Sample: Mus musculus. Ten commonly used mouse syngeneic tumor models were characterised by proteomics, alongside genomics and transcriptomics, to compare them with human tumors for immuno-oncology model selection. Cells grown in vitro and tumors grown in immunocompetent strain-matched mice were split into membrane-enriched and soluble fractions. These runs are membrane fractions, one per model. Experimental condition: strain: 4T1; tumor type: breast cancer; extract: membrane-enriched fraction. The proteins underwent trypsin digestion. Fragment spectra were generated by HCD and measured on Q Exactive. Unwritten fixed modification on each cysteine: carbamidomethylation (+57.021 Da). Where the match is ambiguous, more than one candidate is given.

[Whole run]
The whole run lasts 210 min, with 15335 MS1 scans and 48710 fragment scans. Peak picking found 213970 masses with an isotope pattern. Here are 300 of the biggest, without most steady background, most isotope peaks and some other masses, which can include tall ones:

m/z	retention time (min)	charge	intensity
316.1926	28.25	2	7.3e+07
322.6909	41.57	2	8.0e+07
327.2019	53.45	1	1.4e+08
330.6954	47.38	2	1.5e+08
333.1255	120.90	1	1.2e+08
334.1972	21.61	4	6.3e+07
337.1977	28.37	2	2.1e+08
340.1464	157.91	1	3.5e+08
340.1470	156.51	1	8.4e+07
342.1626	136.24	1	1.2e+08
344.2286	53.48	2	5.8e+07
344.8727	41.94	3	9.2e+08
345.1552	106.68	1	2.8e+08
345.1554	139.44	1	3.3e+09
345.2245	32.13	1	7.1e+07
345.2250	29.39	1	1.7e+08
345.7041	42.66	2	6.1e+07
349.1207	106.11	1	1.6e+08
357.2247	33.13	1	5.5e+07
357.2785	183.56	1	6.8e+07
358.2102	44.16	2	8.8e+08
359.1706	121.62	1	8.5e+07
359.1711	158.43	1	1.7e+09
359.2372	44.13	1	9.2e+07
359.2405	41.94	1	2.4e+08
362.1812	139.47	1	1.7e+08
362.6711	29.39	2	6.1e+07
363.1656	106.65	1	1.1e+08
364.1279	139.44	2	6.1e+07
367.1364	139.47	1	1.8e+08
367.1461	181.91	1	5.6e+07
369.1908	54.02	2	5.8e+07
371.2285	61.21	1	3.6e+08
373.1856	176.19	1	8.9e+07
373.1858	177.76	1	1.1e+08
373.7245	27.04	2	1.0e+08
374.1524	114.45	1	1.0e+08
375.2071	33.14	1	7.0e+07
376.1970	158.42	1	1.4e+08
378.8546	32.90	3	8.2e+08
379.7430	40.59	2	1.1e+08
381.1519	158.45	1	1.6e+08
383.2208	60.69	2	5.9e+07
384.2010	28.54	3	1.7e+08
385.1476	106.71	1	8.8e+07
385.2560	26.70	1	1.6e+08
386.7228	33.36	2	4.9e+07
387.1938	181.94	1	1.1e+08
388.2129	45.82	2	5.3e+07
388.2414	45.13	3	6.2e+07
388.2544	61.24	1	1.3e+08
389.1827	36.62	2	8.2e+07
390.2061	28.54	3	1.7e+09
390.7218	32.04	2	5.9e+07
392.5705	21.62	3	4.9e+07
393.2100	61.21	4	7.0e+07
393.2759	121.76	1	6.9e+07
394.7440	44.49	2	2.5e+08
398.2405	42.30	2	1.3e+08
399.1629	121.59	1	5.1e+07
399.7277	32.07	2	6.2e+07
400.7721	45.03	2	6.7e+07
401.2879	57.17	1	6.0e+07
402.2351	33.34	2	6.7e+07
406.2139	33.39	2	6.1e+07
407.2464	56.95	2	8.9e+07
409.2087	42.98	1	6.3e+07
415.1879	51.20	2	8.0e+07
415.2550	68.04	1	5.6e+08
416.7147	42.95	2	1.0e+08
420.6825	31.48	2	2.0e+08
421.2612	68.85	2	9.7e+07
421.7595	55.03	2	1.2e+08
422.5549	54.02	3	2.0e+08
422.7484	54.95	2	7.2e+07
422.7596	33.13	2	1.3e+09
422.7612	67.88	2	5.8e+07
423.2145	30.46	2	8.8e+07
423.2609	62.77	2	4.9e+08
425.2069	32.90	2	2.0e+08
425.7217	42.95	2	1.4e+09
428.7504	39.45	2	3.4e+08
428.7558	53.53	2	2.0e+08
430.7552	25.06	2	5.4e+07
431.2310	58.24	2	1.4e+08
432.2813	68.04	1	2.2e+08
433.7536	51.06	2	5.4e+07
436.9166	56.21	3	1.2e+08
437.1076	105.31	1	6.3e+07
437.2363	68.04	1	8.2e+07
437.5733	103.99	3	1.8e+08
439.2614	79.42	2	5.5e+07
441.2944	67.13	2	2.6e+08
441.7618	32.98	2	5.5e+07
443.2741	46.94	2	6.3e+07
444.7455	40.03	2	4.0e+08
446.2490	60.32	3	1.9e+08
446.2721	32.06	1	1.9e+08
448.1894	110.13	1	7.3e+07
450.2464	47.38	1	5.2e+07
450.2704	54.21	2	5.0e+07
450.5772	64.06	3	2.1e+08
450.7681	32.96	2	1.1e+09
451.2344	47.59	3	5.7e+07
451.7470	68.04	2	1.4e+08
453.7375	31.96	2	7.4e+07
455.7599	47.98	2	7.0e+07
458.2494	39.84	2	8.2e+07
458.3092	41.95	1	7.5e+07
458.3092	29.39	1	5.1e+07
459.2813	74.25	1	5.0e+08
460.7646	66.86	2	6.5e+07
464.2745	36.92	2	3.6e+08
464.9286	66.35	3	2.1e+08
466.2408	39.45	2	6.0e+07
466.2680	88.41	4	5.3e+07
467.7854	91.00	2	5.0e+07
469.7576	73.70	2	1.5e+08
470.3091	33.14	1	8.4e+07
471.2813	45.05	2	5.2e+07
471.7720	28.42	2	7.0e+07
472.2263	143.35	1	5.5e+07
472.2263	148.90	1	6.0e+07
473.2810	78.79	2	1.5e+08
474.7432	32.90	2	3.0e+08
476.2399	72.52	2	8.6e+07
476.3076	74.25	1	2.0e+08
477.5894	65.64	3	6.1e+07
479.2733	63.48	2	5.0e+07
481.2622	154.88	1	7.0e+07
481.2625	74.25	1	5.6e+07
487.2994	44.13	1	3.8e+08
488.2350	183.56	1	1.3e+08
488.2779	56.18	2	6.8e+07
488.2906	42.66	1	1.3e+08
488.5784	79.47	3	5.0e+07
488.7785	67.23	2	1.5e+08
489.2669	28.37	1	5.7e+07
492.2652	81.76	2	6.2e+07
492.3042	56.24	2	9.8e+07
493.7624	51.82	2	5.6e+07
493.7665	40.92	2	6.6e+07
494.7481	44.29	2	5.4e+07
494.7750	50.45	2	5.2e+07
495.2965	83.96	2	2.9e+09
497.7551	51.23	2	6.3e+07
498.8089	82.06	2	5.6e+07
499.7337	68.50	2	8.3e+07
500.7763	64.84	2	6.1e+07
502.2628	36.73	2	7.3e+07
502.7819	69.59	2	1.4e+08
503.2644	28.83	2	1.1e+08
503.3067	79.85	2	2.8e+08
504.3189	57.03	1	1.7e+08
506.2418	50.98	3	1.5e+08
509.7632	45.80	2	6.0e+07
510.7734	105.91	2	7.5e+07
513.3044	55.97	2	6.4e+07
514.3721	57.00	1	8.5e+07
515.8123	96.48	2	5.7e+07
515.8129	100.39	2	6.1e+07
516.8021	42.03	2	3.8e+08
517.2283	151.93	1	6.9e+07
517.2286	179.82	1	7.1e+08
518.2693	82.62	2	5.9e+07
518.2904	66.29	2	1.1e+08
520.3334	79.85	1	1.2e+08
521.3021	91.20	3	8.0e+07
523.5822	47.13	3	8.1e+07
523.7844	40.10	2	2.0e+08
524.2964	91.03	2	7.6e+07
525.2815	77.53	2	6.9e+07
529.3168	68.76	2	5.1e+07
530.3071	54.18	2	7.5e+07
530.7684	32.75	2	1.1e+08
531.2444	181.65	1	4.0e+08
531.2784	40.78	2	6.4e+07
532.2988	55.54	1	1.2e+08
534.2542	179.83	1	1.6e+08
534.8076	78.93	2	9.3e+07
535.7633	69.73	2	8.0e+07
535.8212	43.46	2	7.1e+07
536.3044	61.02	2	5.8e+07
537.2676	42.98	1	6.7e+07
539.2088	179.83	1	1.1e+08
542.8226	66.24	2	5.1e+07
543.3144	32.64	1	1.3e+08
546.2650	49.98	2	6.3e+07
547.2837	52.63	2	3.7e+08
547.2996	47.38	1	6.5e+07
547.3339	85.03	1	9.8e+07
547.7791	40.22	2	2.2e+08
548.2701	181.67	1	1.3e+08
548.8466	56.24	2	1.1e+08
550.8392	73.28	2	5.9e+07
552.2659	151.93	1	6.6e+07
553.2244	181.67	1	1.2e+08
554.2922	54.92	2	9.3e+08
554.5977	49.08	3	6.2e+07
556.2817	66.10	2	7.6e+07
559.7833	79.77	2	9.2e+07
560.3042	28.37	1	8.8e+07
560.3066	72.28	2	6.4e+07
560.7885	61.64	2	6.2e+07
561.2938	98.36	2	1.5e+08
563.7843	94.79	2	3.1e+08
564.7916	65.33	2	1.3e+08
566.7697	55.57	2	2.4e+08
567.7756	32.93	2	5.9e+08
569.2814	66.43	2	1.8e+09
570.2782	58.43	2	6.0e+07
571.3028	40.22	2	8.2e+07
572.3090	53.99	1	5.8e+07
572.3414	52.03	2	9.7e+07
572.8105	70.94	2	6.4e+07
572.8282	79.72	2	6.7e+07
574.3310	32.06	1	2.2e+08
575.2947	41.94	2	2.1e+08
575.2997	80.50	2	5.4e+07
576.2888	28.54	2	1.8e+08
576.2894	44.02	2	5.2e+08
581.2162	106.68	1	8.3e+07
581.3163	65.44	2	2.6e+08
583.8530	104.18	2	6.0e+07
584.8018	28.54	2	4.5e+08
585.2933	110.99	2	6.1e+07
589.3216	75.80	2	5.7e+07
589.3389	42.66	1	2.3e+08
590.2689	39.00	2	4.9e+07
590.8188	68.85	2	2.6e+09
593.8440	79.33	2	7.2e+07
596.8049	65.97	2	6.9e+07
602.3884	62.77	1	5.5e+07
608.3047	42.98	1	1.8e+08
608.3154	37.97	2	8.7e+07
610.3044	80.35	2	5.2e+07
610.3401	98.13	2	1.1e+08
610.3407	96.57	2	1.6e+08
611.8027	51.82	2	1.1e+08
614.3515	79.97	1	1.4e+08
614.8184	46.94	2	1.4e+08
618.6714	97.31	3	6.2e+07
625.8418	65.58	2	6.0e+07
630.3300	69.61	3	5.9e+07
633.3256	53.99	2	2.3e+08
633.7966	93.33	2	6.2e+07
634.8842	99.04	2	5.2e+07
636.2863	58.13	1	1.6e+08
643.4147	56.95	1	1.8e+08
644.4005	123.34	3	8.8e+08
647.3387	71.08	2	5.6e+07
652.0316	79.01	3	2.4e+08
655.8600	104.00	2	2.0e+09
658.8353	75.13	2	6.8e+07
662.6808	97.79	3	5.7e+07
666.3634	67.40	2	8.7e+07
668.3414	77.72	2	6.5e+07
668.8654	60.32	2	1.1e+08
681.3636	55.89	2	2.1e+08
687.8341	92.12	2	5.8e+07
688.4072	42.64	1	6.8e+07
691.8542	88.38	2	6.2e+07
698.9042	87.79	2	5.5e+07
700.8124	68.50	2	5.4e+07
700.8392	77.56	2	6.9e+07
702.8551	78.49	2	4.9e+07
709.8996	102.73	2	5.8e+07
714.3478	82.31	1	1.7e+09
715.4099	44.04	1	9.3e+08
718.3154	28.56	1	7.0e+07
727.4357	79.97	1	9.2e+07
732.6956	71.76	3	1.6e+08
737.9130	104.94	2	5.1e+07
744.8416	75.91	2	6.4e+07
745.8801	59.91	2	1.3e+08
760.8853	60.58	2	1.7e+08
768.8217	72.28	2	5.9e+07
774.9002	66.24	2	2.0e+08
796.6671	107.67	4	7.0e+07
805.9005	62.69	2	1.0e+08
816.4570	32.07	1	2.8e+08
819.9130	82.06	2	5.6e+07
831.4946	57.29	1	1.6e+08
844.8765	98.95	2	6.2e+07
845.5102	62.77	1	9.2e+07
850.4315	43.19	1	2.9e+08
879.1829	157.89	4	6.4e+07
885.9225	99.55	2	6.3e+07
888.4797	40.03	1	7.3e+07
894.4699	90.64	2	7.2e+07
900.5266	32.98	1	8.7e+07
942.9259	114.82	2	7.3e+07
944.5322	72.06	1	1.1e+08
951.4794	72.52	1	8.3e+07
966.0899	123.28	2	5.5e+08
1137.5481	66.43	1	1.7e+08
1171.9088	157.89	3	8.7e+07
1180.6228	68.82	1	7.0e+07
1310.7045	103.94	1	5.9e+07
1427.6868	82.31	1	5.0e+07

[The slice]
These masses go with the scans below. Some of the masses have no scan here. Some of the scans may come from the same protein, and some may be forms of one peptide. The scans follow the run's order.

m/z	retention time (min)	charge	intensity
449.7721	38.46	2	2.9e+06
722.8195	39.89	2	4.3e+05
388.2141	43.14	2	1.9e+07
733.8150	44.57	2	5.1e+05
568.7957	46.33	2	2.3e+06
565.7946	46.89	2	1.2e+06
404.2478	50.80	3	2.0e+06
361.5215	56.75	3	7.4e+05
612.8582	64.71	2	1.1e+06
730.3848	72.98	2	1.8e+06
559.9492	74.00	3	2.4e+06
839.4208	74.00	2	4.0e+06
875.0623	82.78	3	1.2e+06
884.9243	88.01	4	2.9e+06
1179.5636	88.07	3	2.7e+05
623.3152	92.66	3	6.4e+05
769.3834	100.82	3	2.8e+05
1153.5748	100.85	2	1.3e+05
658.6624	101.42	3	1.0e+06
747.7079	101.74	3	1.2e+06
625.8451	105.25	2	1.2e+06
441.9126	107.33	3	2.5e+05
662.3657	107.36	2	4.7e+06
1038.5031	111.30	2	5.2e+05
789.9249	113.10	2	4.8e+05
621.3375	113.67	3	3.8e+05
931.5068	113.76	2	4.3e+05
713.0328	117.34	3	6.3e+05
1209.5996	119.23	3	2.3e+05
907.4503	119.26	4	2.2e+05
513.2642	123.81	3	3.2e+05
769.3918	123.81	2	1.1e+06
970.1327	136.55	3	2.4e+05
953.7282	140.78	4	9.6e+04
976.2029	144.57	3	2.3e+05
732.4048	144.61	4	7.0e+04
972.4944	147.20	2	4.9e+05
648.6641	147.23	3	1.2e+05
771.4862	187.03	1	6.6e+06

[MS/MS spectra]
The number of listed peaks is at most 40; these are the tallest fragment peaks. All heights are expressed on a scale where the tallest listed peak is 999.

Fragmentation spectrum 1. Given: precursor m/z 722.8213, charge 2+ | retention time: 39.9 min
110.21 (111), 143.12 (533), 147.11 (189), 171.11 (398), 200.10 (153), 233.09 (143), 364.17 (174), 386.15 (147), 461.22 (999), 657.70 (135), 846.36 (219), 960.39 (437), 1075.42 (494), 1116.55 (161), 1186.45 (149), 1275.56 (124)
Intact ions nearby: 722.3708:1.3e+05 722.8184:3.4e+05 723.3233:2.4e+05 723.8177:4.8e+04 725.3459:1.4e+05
Proposed peptides:
1. GIAQDGGPCQPCGK	0.99
Peak annotations: a2 (143.12); y1 (147.11); b2 (171.11); int AQ (200.10); y3 (364.17); int PCQ (386.15); y4 (461.22); y7 (846.36); y9 (960.39); y10 (1075.42); y11-NH3 (1186.45)

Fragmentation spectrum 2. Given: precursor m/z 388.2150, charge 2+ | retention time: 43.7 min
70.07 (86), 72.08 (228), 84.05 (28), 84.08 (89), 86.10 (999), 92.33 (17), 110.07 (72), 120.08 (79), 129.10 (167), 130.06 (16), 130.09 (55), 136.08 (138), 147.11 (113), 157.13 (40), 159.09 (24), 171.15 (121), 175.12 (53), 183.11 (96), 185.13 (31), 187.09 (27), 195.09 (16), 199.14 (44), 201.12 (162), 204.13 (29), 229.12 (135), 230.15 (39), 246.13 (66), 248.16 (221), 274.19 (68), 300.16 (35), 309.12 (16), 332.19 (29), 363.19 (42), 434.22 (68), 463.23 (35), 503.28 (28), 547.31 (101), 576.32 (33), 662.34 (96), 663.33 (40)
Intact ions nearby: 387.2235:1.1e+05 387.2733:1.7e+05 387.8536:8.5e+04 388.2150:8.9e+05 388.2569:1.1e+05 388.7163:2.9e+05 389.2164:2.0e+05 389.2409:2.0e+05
Proposed peptides:
1. LDLADTK	0.99
Peak annotations: Imm-K-NH3 (84.08); Imm-L/I (86.10); y1-H2O (129.10); y1-NH3 (130.09); y1 (147.11); int LA-CO (157.13); int LA (185.13); a2 (201.12); b2 (229.12); y2-H2O (230.15); y2 (248.16); int DLA (300.16); y3 (363.19); y4 (434.22); y5 (547.31); y6 (662.34)

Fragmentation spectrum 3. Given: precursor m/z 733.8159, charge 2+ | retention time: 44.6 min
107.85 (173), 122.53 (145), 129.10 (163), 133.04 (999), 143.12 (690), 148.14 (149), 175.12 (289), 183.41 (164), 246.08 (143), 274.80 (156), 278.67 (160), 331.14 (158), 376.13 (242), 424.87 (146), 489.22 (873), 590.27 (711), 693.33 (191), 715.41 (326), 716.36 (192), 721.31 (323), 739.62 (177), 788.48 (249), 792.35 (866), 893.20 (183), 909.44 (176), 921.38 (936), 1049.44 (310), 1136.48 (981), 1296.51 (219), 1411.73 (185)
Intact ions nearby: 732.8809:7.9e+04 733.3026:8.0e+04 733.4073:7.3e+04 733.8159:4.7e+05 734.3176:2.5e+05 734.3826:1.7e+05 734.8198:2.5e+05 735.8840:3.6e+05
Proposed peptides:
1. AVCSQEAMTGPCR	0.99
Peak annotations: Imm-C(cam) (133.04); a2 (143.12); y1 (175.12); b3 (331.14); int CSQ (376.13); y4 (489.22); y5 (590.27); y6 (721.31); y7 (792.35); y8 (921.38); y9 (1049.44); y10 (1136.48); y11 (1296.51)

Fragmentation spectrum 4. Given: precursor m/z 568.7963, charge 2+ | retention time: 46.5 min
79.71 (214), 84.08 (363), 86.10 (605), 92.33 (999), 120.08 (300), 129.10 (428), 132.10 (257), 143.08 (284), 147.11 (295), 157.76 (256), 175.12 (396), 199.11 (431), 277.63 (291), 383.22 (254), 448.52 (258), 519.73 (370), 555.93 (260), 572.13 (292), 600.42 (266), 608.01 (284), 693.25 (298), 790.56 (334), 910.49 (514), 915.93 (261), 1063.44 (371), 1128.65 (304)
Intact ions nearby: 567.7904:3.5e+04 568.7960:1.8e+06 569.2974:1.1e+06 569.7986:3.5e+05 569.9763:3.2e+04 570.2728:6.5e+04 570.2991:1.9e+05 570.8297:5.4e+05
Proposed peptides: no peptide assigned

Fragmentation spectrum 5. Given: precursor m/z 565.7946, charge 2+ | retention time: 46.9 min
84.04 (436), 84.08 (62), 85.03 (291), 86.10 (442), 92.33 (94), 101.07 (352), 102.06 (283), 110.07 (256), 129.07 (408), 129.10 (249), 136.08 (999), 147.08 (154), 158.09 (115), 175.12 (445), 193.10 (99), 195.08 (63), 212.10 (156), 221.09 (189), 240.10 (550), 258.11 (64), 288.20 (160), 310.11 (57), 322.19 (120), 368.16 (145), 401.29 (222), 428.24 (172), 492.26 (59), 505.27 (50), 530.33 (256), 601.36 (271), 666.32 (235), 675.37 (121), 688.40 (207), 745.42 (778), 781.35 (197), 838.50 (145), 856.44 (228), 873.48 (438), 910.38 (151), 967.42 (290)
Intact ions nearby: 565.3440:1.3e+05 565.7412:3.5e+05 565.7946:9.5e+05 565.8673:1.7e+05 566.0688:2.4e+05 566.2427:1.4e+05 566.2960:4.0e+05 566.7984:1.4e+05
Proposed peptides:
1. EQQGSAELLR	0.99
Peak annotations: Imm-E-H2O (84.04); Imm-L/I (86.10); Imm-Q (101.07); a1 (102.06); y1-NH3 (158.09); y1 (175.12); b2-H2O (240.10); b2 (258.11); y2 (288.20); b3-H2O (368.16); y3 (401.29); y8-H2O++ (428.24); y9-H2O++ (492.26); y4 (530.33); y5 (601.36); y6 (688.40); y7 (745.42); y8-NH3 (856.44); y8 (873.48)

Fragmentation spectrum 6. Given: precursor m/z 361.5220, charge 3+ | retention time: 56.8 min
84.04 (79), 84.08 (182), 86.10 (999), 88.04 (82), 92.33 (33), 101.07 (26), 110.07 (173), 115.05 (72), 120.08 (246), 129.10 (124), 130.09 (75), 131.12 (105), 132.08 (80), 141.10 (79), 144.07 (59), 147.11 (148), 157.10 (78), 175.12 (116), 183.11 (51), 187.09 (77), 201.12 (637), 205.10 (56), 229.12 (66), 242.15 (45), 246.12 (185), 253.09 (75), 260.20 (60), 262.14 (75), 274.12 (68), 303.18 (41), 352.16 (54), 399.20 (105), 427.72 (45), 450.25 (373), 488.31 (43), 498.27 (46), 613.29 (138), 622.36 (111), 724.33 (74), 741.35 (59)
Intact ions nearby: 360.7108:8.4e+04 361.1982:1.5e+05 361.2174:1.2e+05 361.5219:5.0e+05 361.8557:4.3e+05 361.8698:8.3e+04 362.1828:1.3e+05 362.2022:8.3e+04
Proposed peptides:
1. DLLQDVHDK	0.99
Peak annotations: Imm-Q-NH3 (84.04); Imm-K-NH3 (84.08); Imm-L/I (86.10); a1 (88.04); Imm-Q (101.07); Imm-H (110.07); y1-H2O (129.10); y1-NH3 (130.09); y1 (147.11); a2 (201.12); b2 (229.12); int LQ (242.15); int HD (253.09); y2 (262.14); y3 (399.20); y7++ (427.72); y4 (498.27); y5 (613.29); y6-NH3 (724.33); y6 (741.35)

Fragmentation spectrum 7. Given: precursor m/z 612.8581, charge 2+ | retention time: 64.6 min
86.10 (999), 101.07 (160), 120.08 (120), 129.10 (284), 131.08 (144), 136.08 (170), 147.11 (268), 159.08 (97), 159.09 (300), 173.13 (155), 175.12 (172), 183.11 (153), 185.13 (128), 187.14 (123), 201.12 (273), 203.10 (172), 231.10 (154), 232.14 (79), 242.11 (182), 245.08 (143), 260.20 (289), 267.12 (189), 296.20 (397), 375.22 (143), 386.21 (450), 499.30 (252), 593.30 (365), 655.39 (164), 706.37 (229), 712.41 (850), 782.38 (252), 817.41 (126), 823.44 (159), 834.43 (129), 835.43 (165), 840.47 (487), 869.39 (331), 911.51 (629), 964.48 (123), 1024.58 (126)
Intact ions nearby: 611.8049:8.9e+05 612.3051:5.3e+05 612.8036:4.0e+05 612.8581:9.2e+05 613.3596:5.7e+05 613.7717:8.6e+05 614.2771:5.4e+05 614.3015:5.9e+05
Proposed peptides:
1. TVINNKAHLSK	0.70
2. LSLQDGHKAKK	0.05
Peak annotations for the leading candidate: Imm-L/I (86.10); y1-H2O (129.10); y1 (147.11); a2 (173.13); b2-H2O (183.11); b2 (201.12); b3-H2O (296.20); y8 (911.51); y9 (1024.58)

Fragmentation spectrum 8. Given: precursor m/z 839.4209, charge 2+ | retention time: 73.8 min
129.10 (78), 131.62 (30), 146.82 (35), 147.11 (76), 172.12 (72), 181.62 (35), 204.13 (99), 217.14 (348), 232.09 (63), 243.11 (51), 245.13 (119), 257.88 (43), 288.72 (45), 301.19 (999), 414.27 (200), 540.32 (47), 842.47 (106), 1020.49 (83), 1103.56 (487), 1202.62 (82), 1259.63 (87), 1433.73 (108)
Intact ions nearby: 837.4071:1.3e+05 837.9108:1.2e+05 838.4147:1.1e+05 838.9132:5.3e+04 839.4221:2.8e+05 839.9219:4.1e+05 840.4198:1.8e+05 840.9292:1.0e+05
Proposed peptides:
1. MLSSGVCTSNVQLPGK	0.99
Peak annotations: y1-H2O (129.10); y1 (147.11); y2 (204.13); a2 (217.14); int SSG (232.09); b2 (245.13); y3 (301.19); y4 (414.27); y8 (842.47); y10 (1103.56); y11 (1202.62); y12 (1259.63)

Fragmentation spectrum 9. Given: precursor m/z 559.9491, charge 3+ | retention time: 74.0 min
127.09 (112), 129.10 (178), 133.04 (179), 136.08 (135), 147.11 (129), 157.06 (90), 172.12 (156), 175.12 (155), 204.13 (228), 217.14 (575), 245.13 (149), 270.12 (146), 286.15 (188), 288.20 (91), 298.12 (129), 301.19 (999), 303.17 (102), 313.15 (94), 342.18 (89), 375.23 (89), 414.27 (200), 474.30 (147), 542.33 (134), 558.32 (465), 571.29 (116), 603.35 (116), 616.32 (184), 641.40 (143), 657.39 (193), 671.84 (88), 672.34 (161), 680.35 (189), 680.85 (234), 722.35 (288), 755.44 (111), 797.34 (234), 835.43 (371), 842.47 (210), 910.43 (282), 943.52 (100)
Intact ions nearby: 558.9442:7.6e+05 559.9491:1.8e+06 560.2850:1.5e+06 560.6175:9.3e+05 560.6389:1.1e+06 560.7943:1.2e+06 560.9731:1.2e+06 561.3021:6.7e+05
Same neutral mass as scan 8, in a different charge state and at about the same time. Recurring here: scan 8's b2, y1, y2, y3, y4 and y8.
Proposed peptides:
1. MLSSGVCTSNVQLPGK	0.99
Peak annotations: y1-H2O (129.10); Imm-C(cam) (133.04); y1 (147.11); y2 (204.13); a2 (217.14); b2 (245.13); y3 (301.19); int NVQ (342.18); y4 (414.27); y5 (542.33); y6 (641.40); y7 (755.44); y8 (842.47); y9 (943.52)
Probably co-isolated: THNLDSELIVPTNVK, 3+, precursor 560.64. Ions: y5 (558.32); y6 (657.39); b7 (797.34); b8 (910.43)

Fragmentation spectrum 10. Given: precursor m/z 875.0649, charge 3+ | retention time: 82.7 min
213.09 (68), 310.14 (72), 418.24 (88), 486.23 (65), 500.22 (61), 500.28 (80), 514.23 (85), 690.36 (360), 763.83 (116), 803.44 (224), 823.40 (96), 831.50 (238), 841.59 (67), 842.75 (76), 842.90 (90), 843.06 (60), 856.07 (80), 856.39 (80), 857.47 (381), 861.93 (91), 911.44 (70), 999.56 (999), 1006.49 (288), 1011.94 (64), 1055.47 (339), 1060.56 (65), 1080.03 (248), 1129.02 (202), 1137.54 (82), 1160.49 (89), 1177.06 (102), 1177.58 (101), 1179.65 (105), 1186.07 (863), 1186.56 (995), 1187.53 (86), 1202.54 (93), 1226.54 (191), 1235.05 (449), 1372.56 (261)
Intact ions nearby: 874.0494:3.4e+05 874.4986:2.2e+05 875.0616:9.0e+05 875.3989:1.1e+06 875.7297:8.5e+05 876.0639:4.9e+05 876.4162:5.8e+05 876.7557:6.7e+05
Proposed peptides:
1. GPPDFSSDEEREPT(ph)PVLGSGASVGR	0.65
2. GPPDFSS(ph)DEEREPTPVLGSGASVGR	0.15
3. GPPDFS(ph)SDEEREPTPVLGSGASVGR	0.05
Peak annotations for the leading candidate: int PD (213.09); int PPD (310.14); y4 (418.24); a5 (486.23); y11++ (500.28); b5 (514.23); y8 (690.36); b14-H3PO4++ (763.83); y9 (803.44); y17-H3PO4++ (861.93); y11 (999.56); y20-H3PO4++ (1006.49); y19++ (1011.94); y20++ (1055.47); y21-H3PO4++ (1080.03); y21++ (1129.02); y22-H3PO4++ (1137.54); y13-H3PO4 (1179.65); y23-H3PO4++ (1186.07); b23-H2O++ (1187.53); y23-NH3++ (1226.54); y23++ (1235.05)

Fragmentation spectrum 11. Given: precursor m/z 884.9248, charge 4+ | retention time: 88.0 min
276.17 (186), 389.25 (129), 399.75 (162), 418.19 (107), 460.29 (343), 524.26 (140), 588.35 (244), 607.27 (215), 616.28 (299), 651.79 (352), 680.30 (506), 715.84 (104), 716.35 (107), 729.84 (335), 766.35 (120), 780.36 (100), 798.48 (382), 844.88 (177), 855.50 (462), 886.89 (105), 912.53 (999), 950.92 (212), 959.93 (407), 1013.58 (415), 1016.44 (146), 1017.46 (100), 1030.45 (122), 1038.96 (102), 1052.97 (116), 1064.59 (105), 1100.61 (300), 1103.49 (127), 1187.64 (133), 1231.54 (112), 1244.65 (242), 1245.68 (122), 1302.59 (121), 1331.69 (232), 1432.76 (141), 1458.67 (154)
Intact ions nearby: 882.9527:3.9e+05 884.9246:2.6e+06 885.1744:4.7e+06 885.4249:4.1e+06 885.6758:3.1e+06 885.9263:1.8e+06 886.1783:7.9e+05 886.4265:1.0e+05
Proposed peptides:
1. RTEHNQSYSQAGVTETEWTSGSSTGGPLQALTR	0.99
Peak annotations: y2 (276.17); y3 (389.25); y7++ (399.75); b7-H2O++ (418.19); y4 (460.29); b4 (524.26); y5 (588.35); b10-H2O++ (607.27); b10++ (616.28); b11++ (651.79); b12++ (680.30); b13++ (729.84); b6 (766.35); b14++ (780.36); y7 (798.48); b15++ (844.88); y8 (855.50); b16-NH3++ (886.89); y9 (912.53); b17-H2O++ (950.92); b17++ (959.93); y10 (1013.58); b18++ (1052.97); y11 (1100.61); b9 (1103.49); y12 (1187.64); b10 (1231.54); y13 (1244.65); b11 (1302.59); y14 (1331.69); b13 (1458.67)

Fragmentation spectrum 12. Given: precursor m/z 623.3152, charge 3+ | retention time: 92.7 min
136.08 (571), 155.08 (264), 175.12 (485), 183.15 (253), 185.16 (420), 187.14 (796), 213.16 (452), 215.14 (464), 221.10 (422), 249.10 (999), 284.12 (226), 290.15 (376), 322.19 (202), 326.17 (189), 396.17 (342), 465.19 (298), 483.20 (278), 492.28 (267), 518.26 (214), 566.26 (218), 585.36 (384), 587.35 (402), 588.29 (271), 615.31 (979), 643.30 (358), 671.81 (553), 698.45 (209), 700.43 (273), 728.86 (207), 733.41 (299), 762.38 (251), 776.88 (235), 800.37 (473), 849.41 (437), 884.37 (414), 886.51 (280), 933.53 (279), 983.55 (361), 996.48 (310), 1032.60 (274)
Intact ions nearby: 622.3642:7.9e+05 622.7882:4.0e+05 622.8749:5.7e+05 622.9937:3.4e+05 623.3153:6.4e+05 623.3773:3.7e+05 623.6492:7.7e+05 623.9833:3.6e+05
Proposed peptides:
1. TLTPLGPGPFSPDHEFR	0.99
Peak annotations: y1 (175.12); a2 (187.14); b2 (215.14); y2 (322.19); y14+++ (518.26); y9++ (566.26); y4 (588.29); y11++ (643.30); y12++ (671.81); y14++ (776.88); y6 (800.37)

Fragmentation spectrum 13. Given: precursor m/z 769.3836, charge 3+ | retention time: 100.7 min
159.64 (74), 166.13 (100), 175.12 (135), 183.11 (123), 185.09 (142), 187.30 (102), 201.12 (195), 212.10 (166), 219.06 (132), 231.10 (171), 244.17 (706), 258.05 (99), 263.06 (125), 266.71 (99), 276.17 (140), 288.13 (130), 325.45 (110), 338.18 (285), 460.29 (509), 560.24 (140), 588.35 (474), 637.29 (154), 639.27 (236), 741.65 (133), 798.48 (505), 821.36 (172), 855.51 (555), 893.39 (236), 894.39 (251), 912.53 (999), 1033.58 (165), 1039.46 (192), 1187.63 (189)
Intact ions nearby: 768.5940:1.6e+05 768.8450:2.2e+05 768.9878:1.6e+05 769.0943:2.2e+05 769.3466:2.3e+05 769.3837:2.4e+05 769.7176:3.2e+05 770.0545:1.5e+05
Compared with scan 11, this peptide measures about 1230.54 Da lighter. Recurring here: scan 11's y2, y4, y5, y7, y8, y9 and y12.
Proposed peptides:
1. AGVTETEWTSGSSTGGPLQALTR	0.90
Peak annotations: y1 (175.12); int VT-H2O (183.11); int VT (201.12); int GGP (212.10); int TE (231.10); y2 (276.17); int WT (288.13); y4 (460.29); y5 (588.35); y7 (798.48); y8 (855.51); y9 (912.53); y12 (1187.63)

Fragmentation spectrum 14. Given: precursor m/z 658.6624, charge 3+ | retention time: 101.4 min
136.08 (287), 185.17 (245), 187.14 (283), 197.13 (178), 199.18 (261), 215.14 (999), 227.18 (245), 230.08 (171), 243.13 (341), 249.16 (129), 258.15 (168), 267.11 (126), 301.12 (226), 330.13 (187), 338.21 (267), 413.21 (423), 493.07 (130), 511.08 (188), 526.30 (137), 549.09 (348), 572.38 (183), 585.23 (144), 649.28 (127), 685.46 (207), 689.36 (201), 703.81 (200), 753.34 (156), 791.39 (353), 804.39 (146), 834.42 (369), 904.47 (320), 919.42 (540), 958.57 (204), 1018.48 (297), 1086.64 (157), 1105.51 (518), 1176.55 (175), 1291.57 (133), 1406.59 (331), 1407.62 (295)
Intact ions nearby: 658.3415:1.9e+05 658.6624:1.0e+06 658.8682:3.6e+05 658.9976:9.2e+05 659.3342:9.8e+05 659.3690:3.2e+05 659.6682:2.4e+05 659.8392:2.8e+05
Proposed peptides:
1. EIILVDDASVDDYLHEK	0.99
Peak annotations: Imm-Y (136.08); int II-CO (199.18); a2 (215.14); int II (227.18); b2 (243.13); y2-H2O (258.15); int HE (267.11); int VDD (330.13); b3-H2O (338.21); y3 (413.21); y4 (526.30); y5 (689.36); y12++ (703.81); y13++ (753.34); y6 (804.39); y7 (919.42); y8 (1018.48); y9 (1105.51); y10 (1176.55); y11 (1291.57); y12 (1406.59)
Probably co-isolated: TEQCLLALLQK, 2+, precursor 658.87. Ions: y5 (572.38); y6 (685.46); y8 (958.57); y9 (1086.64)

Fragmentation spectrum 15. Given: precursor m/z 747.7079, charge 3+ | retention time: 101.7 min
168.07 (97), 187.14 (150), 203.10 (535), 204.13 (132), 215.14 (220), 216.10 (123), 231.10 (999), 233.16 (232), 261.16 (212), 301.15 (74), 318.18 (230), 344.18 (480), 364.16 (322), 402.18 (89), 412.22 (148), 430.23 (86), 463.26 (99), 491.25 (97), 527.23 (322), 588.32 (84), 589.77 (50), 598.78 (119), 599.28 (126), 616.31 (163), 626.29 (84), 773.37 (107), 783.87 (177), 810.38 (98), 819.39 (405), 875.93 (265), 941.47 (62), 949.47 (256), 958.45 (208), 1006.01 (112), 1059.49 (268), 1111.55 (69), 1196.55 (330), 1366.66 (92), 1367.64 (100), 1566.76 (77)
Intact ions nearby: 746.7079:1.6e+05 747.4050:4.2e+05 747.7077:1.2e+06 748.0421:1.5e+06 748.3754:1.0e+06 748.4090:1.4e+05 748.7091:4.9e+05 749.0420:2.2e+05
Proposed peptides:
1. TELFIAAEGIHTGQFVYCGK	0.99
Peak annotations: a2 (203.10); y2 (204.13); b2 (231.10); int LF-CO (233.16); int LF (261.16); b3 (344.18); y3 (364.16); a4 (463.26); b4 (491.25); y4 (527.23); y10-H2O++ (589.77); y10++ (598.78); y10++ isotope (599.28); y5 (626.29); y6 (773.37); y14++ (783.87); y15-H2O++ (810.38); y15++ (819.39); y16++ (875.93); y17++ (949.47); y8 (958.45); y18++ (1006.01); y9 (1059.49); y10 (1196.55); y12 (1366.66)

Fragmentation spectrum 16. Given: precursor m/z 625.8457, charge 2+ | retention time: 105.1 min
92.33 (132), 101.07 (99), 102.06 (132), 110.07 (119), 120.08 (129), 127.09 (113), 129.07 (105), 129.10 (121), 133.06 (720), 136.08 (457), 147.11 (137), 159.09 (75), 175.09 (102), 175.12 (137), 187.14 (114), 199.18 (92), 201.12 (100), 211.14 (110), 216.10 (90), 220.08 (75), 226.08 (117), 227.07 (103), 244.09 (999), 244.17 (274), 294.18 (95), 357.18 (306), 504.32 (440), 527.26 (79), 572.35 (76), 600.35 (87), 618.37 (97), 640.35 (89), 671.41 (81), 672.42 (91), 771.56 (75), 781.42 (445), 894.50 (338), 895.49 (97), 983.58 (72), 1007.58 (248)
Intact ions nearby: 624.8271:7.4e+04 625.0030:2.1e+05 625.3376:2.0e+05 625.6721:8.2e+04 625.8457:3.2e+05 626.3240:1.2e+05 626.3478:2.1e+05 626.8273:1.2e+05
Proposed peptides:
1. DQLLYNPLFK	0.99
Peak annotations: Imm-Q (101.07); Imm-F (120.08); y1-H2O (129.10); Imm-Y (136.08); y1 (147.11); int PL (211.14); a2 (216.10); b2-H2O (226.08); b2-NH3 (227.07); b2 (244.09); y2 (294.18); b3 (357.18); y4 (504.32); y5 (618.37); y6 (781.42); y7 (894.50); y8 (1007.58)

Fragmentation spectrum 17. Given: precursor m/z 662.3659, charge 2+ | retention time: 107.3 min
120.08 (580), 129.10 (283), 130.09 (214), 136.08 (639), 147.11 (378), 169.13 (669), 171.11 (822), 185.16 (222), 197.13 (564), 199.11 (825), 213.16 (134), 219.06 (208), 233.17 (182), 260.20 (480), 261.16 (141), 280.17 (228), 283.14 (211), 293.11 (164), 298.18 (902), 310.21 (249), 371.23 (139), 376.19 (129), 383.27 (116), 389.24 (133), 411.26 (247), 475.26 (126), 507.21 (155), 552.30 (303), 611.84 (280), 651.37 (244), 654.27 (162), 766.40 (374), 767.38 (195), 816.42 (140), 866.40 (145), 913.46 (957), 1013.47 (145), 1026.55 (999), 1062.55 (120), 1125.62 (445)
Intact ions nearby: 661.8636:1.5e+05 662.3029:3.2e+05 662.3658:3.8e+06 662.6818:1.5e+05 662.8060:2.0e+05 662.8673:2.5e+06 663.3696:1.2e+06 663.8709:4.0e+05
Proposed peptides:
1. TPVLFDVYEIK	0.99
Peak annotations: Imm-F (120.08); y1-H2O (129.10); y1-NH3 (130.09); Imm-Y (136.08); y1 (147.11); int PV-CO (169.13); a2 (171.11); int VL-CO (185.16); int PV (197.13); b2 (199.11); int VL (213.16); int LF-CO (233.17); y2 (260.20); int LF (261.16); b3-H2O (280.17); int YE (293.11); b3 (298.18); int PVL (310.21); y3-H2O (371.23); int LFD (376.19); a4 (383.27); y3 (389.24); b4 (411.26); int VLFD (475.26); int DVYE (507.21); y4 (552.30); y10++ (611.84); y5 (651.37); y6 (766.40); y7 (913.46); y8 (1026.55); y9 (1125.62)

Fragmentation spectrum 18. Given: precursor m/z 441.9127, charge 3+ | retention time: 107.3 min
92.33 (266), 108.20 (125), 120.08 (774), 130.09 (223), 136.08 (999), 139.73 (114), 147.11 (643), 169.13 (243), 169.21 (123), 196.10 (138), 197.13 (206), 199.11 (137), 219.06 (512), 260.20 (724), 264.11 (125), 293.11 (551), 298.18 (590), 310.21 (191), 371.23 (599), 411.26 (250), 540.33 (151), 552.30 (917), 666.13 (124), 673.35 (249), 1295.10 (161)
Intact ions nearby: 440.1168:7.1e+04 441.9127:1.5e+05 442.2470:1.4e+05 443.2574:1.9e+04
Same neutral mass as scan 17, in a different charge state and at about the same time. Recurring here: scan 17's b2, b3, b4, y1, y2 and y4.
Proposed peptides:
1. TPVLFDVYEIK	0.99
Peak annotations: Imm-F (120.08); y1-NH3 (130.09); Imm-Y (136.08); y1 (147.11); int PV-CO (169.13); int PV (197.13); b2 (199.11); y2 (260.20); int YE (293.11); b3 (298.18); int PVL (310.21); y3-H2O (371.23); b4 (411.26); y4 (552.30); b6 (673.35)

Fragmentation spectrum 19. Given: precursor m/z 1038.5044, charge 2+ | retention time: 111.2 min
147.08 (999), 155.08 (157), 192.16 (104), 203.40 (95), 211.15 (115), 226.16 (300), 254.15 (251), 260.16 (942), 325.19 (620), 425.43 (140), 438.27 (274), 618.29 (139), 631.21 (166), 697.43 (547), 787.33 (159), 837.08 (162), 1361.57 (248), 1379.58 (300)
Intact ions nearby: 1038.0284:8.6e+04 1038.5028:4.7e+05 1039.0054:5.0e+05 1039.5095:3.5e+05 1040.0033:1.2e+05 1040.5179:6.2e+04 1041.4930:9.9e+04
Proposed peptides:
1. FTTPIEETGGEGCPGVALIQ	0.60
Peak annotations: y1 (147.08); int PG (155.08); int PI (211.15); int PGV (254.15); y2 (260.16); int PGVA (325.19); int PGVAL (438.27); y7 (697.43); b13-H2O (1361.57); b13 (1379.58)

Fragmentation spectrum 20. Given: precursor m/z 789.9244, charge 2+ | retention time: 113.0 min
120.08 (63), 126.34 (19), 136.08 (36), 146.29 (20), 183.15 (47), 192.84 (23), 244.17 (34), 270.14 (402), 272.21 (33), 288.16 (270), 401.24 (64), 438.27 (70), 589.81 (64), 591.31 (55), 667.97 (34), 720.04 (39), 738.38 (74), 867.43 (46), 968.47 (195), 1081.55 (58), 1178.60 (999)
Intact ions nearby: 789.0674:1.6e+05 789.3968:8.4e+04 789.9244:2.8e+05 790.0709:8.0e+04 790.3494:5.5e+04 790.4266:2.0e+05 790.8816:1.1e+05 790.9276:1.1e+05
Proposed peptides:
1. SSILPITEFSDITR	0.99
Peak annotations: Imm-F (120.08); b3-H2O (270.14); b3 (288.16); b4 (401.24); y10++ (589.81); y5 (591.31); y6 (738.38); y8 (968.47); y9 (1081.55); y10 (1178.60)

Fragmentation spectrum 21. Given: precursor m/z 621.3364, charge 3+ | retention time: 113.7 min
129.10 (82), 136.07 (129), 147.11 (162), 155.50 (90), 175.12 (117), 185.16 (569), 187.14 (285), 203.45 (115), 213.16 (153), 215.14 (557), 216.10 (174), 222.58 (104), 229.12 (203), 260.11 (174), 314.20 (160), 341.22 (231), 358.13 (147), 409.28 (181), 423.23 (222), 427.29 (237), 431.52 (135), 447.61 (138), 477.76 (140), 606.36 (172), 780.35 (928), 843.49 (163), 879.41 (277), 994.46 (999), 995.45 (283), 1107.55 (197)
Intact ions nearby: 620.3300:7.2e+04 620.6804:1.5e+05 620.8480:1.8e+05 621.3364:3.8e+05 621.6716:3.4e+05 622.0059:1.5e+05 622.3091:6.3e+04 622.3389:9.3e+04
Proposed peptides:
1. VLTLLSQIDVNNEFEK	0.99
Peak annotations: y1-H2O (129.10); y1 (147.11); a2 (185.16); int LT-CO (187.14); b2 (213.16); int LT (215.14); int SQ (216.10); int ID (229.12); b3 (314.20); int NNE (358.13); b4-H2O (409.28); y3 (423.23); b4 (427.29); y6 (780.35); y7 (879.41); y8 (994.46); y9 (1107.55)

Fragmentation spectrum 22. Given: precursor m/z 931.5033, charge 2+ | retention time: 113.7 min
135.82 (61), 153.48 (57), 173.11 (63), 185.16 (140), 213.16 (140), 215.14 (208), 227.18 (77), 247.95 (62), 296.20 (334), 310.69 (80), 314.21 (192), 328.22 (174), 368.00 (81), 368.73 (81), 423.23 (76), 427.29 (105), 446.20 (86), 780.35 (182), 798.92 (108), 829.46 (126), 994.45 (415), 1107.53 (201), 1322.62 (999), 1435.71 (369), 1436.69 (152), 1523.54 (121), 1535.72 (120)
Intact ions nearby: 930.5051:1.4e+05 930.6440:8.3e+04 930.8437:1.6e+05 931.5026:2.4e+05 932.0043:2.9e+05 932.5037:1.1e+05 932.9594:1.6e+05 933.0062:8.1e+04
Same neutral mass as scan 21, in a different charge state and at about the same time. Shared peaks include scan 21's b2, b3, b4, y3, y6, y8 and y9.
Proposed peptides:
1. VLTLLSQIDVNNEFEK	0.99
Peak annotations: a2 (185.16); b2 (213.16); int LT (215.14); int LL (227.18); b3-H2O (296.20); b3 (314.21); int LTL (328.22); y3 (423.23); b4 (427.29); y6 (780.35); y8 (994.45); y9 (1107.53); y11 (1322.62); y12 (1435.71)

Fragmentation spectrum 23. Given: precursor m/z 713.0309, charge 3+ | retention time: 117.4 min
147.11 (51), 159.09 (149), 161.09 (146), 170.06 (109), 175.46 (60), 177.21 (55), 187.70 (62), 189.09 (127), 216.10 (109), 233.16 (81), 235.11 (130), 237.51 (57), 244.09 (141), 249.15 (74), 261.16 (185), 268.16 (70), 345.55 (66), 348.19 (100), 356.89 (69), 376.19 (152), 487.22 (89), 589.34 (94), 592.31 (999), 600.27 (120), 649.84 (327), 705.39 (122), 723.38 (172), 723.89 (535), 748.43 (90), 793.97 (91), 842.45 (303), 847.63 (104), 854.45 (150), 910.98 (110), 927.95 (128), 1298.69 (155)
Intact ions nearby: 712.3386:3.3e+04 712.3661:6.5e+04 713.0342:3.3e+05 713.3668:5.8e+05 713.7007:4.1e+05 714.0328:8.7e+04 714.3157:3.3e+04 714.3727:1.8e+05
Proposed peptides:
1. TSQDFLFSQLQHLPFSNK	0.99
Peak annotations: y1 (147.11); a2 (161.09); b2 (189.09); int SQ (216.10); int FS (235.11); int QD (244.09); y2 (261.16); y3 (348.19); int DFL (376.19); y5 (592.31); y11++ (649.84); y6 (705.39); y12++ (723.38); y7 (842.45); y15++ (910.98); y11 (1298.69)

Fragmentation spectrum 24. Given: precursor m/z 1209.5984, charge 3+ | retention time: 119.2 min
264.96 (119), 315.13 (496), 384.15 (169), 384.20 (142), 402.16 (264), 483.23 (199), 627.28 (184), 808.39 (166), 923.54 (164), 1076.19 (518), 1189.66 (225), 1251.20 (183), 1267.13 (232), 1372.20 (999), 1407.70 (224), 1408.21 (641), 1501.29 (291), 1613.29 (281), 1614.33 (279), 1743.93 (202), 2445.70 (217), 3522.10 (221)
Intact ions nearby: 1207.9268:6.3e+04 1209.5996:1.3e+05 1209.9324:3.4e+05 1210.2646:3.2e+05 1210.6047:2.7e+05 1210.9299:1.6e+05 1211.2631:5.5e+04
Proposed peptides:
1. (ac)-SQGSPGAWAPLDPTSGSSASPNPFVHELHLSGLQR	0.90
Peak annotations: b3 (315.13); b4-H2O (384.15); int FVH (384.20); b4 (402.16); b7 (627.28); y8 (923.54); y10 (1189.66); y24++ (1267.13); y26++ (1372.20); y27++ (1407.70); y27++ isotope (1408.21); y31++ (1613.29); y15 (1743.93)

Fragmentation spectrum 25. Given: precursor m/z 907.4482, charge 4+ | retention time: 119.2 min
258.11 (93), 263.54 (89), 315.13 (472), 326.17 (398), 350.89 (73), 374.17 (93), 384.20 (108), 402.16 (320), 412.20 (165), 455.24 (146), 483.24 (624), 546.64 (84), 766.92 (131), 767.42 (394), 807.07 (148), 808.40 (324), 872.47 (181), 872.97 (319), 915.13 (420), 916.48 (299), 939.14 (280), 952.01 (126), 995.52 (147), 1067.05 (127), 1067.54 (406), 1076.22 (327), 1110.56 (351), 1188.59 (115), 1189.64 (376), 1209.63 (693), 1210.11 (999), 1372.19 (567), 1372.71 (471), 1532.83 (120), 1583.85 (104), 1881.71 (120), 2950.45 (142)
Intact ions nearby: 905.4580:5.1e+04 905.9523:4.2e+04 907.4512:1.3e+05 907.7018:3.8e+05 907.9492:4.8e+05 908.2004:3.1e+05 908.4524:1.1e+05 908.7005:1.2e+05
The same neutral mass as scan 24, at another charge and at about the same time. Shared peaks include that scan's b3, b4, y10 and y26++.
Proposed peptides:
1. (ac)-SQGSPGAWAPLDPTSGSSASPNPFVHELHLSGLQR	0.90
Peak annotations: b2 (258.11); b3 (315.13); int PLD (326.17); a4 (374.17); b4 (402.16); int PGAW (412.20); int PGAWA (483.24); y13++ (766.92); y15++ (872.47); y15++ isotope (872.97); y26+++ (915.13); y20++ (1067.05); y21++ (1110.56); y10 (1189.64); y23++ (1209.63); y26++ (1372.19); y13 (1532.83)

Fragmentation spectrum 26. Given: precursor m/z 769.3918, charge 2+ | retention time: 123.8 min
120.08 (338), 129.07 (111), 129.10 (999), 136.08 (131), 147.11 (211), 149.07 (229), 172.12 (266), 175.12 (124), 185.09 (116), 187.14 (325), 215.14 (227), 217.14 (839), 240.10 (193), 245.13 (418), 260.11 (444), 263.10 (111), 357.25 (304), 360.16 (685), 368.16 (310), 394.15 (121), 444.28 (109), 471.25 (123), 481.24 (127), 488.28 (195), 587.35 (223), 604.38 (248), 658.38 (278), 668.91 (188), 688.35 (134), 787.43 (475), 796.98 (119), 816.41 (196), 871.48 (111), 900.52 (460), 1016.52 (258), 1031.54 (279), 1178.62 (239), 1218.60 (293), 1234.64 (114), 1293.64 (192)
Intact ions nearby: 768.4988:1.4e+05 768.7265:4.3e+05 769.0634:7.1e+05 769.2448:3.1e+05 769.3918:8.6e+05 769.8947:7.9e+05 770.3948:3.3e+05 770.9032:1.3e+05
Proposed peptides:
1. MLDFMLEAVNNIK	0.99
Peak annotations: Imm-F (120.08); y1-H2O (129.10); y1 (147.11); a2 (217.14); b2 (245.13); int DF (263.10); b3 (360.16); int DFM (394.15); y4-NH3 (471.25); y4 (488.28); y5 (587.35); y6 (658.38); y7 (787.43); y8 (900.52); y9 (1031.54); y10 (1178.62); y11 (1293.64)

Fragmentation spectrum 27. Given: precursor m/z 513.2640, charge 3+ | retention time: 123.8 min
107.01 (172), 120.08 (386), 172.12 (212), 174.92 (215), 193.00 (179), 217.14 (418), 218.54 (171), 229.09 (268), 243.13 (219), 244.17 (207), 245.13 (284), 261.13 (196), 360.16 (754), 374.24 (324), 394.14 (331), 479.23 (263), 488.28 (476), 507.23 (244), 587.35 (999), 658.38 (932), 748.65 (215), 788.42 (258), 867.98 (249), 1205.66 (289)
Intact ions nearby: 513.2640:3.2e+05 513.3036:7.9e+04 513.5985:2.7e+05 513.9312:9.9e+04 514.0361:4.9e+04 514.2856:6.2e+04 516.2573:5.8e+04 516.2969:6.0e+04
Same neutral mass as scan 26, at another charge and at about the same time. Shared peaks include that scan's b2, b3, y4, y5 and y6.
Proposed peptides:
1. MLDFMLEAVNNIK	0.99
Peak annotations: Imm-F (120.08); a2 (217.14); int NN (229.09); int LE (243.13); b2 (245.13); b3 (360.16); y3 (374.24); int DFM (394.14); a4 (479.23); y4 (488.28); b4 (507.23); y5 (587.35); y6 (658.38)

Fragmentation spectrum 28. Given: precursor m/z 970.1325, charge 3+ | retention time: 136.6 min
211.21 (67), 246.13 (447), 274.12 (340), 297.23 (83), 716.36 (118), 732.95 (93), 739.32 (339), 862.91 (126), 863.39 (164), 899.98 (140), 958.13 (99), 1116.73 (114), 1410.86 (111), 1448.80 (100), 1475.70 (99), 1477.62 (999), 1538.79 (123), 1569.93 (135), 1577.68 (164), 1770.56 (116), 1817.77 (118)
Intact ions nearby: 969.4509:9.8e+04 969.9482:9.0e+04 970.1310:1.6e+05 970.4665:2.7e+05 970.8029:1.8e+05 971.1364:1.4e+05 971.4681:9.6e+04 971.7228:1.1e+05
Proposed peptides:
1. CLVGEFVSDVLLVPDNCQFFHQER	0.60
Peak annotations: a2 (246.13); b2 (274.12); y5 (716.36); y11++ (739.32); y11 (1477.62)

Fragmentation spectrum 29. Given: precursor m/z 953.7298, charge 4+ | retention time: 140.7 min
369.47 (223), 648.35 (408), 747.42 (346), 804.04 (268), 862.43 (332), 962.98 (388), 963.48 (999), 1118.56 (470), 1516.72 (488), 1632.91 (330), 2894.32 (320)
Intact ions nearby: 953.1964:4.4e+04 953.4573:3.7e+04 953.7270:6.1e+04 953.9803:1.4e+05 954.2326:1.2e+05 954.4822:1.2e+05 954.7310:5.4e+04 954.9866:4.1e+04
Proposed peptides:
1. SNGLGPVLSGNTAYPVISCPPITPDWGAQDVWSSLR	0.60
Peak annotations: y6 (747.42); y17++ (962.98); y10 (1118.56); y13 (1516.72)

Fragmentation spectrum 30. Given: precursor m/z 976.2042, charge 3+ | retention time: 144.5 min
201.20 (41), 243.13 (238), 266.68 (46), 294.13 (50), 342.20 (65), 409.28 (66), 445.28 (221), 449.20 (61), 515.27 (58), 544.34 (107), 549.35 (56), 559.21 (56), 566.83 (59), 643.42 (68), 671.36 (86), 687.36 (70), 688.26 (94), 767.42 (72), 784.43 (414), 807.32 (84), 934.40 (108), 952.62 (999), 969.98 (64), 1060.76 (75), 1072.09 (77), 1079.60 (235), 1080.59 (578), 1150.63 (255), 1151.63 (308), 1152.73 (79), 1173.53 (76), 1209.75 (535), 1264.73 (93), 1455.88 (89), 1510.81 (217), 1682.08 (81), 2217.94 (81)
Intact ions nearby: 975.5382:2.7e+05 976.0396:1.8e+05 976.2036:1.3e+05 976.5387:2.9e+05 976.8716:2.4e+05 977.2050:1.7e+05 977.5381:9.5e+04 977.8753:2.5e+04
Proposed peptides:
1. VMAQALGIPATECEFVGSLPVIVVGQLK	0.90
Peak annotations: y4 (445.28); y5 (544.34); int PATEC (559.21); y6 (643.42); b7 (671.36); int PATECE (688.26); b8-NH3 (767.42); b8 (784.43); y9 (952.62); y20++ (1072.09); y11 (1152.73); y12 (1209.75); y14 (1455.88)

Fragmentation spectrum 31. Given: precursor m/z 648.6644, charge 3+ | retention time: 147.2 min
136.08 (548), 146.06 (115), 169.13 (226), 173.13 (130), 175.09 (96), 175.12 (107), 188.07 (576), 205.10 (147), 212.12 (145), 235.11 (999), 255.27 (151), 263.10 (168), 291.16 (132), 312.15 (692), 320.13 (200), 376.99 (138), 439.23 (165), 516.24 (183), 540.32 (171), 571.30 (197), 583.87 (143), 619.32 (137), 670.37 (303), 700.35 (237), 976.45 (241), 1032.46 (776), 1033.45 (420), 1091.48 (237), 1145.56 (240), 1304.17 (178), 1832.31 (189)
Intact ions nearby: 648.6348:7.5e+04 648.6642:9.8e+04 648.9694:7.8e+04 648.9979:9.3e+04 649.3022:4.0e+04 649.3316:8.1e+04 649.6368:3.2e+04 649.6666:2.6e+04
Proposed peptides:
1. RLWDVSCDLLGLPVDW	0.90
Peak annotations: y1 (205.10); int PVD (312.15); y2 (320.13); y4 (516.24); b4 (571.30); b5 (670.37); b8 (1032.46); b9 (1145.56)

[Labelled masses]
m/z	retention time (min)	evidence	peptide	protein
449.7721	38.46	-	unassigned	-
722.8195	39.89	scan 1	GIAQDGGPCQPCGK	Epha1
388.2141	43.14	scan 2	LDLADTK	Rdh11
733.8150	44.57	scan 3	AVCSQEAMTGPCR	Cdebp
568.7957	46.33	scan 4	unassigned	-
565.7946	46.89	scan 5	EQQGSAELLR	Nup205
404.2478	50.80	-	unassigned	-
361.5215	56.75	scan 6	DLLQDVHDK	Nup205
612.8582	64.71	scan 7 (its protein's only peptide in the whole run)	TVINNKAHLSK (uncertain)	Spag1, if the peptide is right (rests on one peptide)
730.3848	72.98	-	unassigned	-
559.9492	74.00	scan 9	MLSSGVCTSNVQLPGK	Rdh11
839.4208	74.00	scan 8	MLSSGVCTSNVQLPGK	Rdh11
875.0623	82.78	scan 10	GPPDFSSDEEREPT(ph)PVLGSGASVGR (site uncertain)	Tmpo
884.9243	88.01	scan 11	RTEHNQSYSQAGVTETEWTSGSSTGGPLQALTR	Tmpo
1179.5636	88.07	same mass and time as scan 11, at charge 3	RTEHNQSYSQAGVTETEWTSGSSTGGPLQALTR	Tmpo
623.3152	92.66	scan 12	TLTPLGPGPFSPDHEFR	Epha1
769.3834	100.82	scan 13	AGVTETEWTSGSSTGGPLQALTR	Tmpo
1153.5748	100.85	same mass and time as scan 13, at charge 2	AGVTETEWTSGSSTGGPLQALTR	Tmpo
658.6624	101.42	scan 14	EIILVDDASVDDYLHEK	Galnt3
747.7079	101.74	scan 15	TELFIAAEGIHTGQFVYCGK	Rpl8
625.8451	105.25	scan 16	DQLLYNPLFK	Galnt3
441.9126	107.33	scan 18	TPVLFDVYEIK	Anxa11
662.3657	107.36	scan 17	TPVLFDVYEIK	Anxa11
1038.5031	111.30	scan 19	FTTPIEETGGEGCPGVALIQ (uncertain)	Tnfrsf12a, if the peptide is right
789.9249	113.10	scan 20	SSILPITEFSDITR	Tmpo
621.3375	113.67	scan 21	VLTLLSQIDVNNEFEK	Nup205
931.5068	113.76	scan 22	VLTLLSQIDVNNEFEK	Nup205
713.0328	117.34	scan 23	TSQDFLFSQLQHLPFSNK	Nup205
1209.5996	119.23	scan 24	(ac)-SQGSPGAWAPLDPTSGSSASPNPFVHELHLSGLQR	Lpcat4
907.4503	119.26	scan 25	(ac)-SQGSPGAWAPLDPTSGSSASPNPFVHELHLSGLQR	Lpcat4
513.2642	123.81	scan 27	MLDFMLEAVNNIK	Galnt3
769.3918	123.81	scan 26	MLDFMLEAVNNIK	Galnt3
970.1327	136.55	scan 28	CLVGEFVSDVLLVPDNCQFFHQER (uncertain)	Cdebp, if the peptide is right
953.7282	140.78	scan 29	SNGLGPVLSGNTAYPVISCPPITPDWGAQDVWSSLR (uncertain)	Paics, if the peptide is right
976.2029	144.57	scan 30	VMAQALGIPATECEFVGSLPVIVVGQLK	Lpcat4
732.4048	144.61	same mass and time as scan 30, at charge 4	VMAQALGIPATECEFVGSLPVIVVGQLK	Lpcat4
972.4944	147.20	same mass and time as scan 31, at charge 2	RLWDVSCDLLGLPVDW	Rdh11
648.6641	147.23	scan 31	RLWDVSCDLLGLPVDW	Rdh11
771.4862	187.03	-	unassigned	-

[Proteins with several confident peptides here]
- Scans 1 and 12: 2 peptides of Ephrin type-A receptor 1 (Epha1, Q60750). These scans cover residues 376-389 and 519-535 of its 977 residues.
- Scans 2, 8, 9 and 31: 3 peptides of Retinol dehydrogenase 11 (Rdh11, Q9QYF1). These scans cover residues 24-39, 96-102 and 301-316 of its 316 residues.
- Scans 5, 6, 21, 22 and 23: 4 peptides of MKIAA0225 protein (Nup205, Q6ZQG1). These scans cover residues 245-260, 1145-1162, 1372-1380 and 1625-1634 of its 2067 residues.
- Scans 10, 11, 13 and 20: 4 peptides of Lamina-associated polypeptide 2, isoforms beta/delta/epsilon/gamma (Tmpo, Q61029). These scans cover residues 61-85, 215-247 and 305-318 of its 452 residues.
- Scans 14, 16, 26 and 27: 3 peptides of Polypeptide N-acetylgalactosaminyltransferase 3 (Galnt3, P70419). These scans cover residues 62-74, 219-235 and 594-603 of its 633 residues.
- Scans 24, 25 and 30: 2 peptides of Lysophospholipid acyltransferase LPCAT4 (Lpcat4, Q6NVG1). These scans cover residues 2-36 and 292-319 of its 524 residues.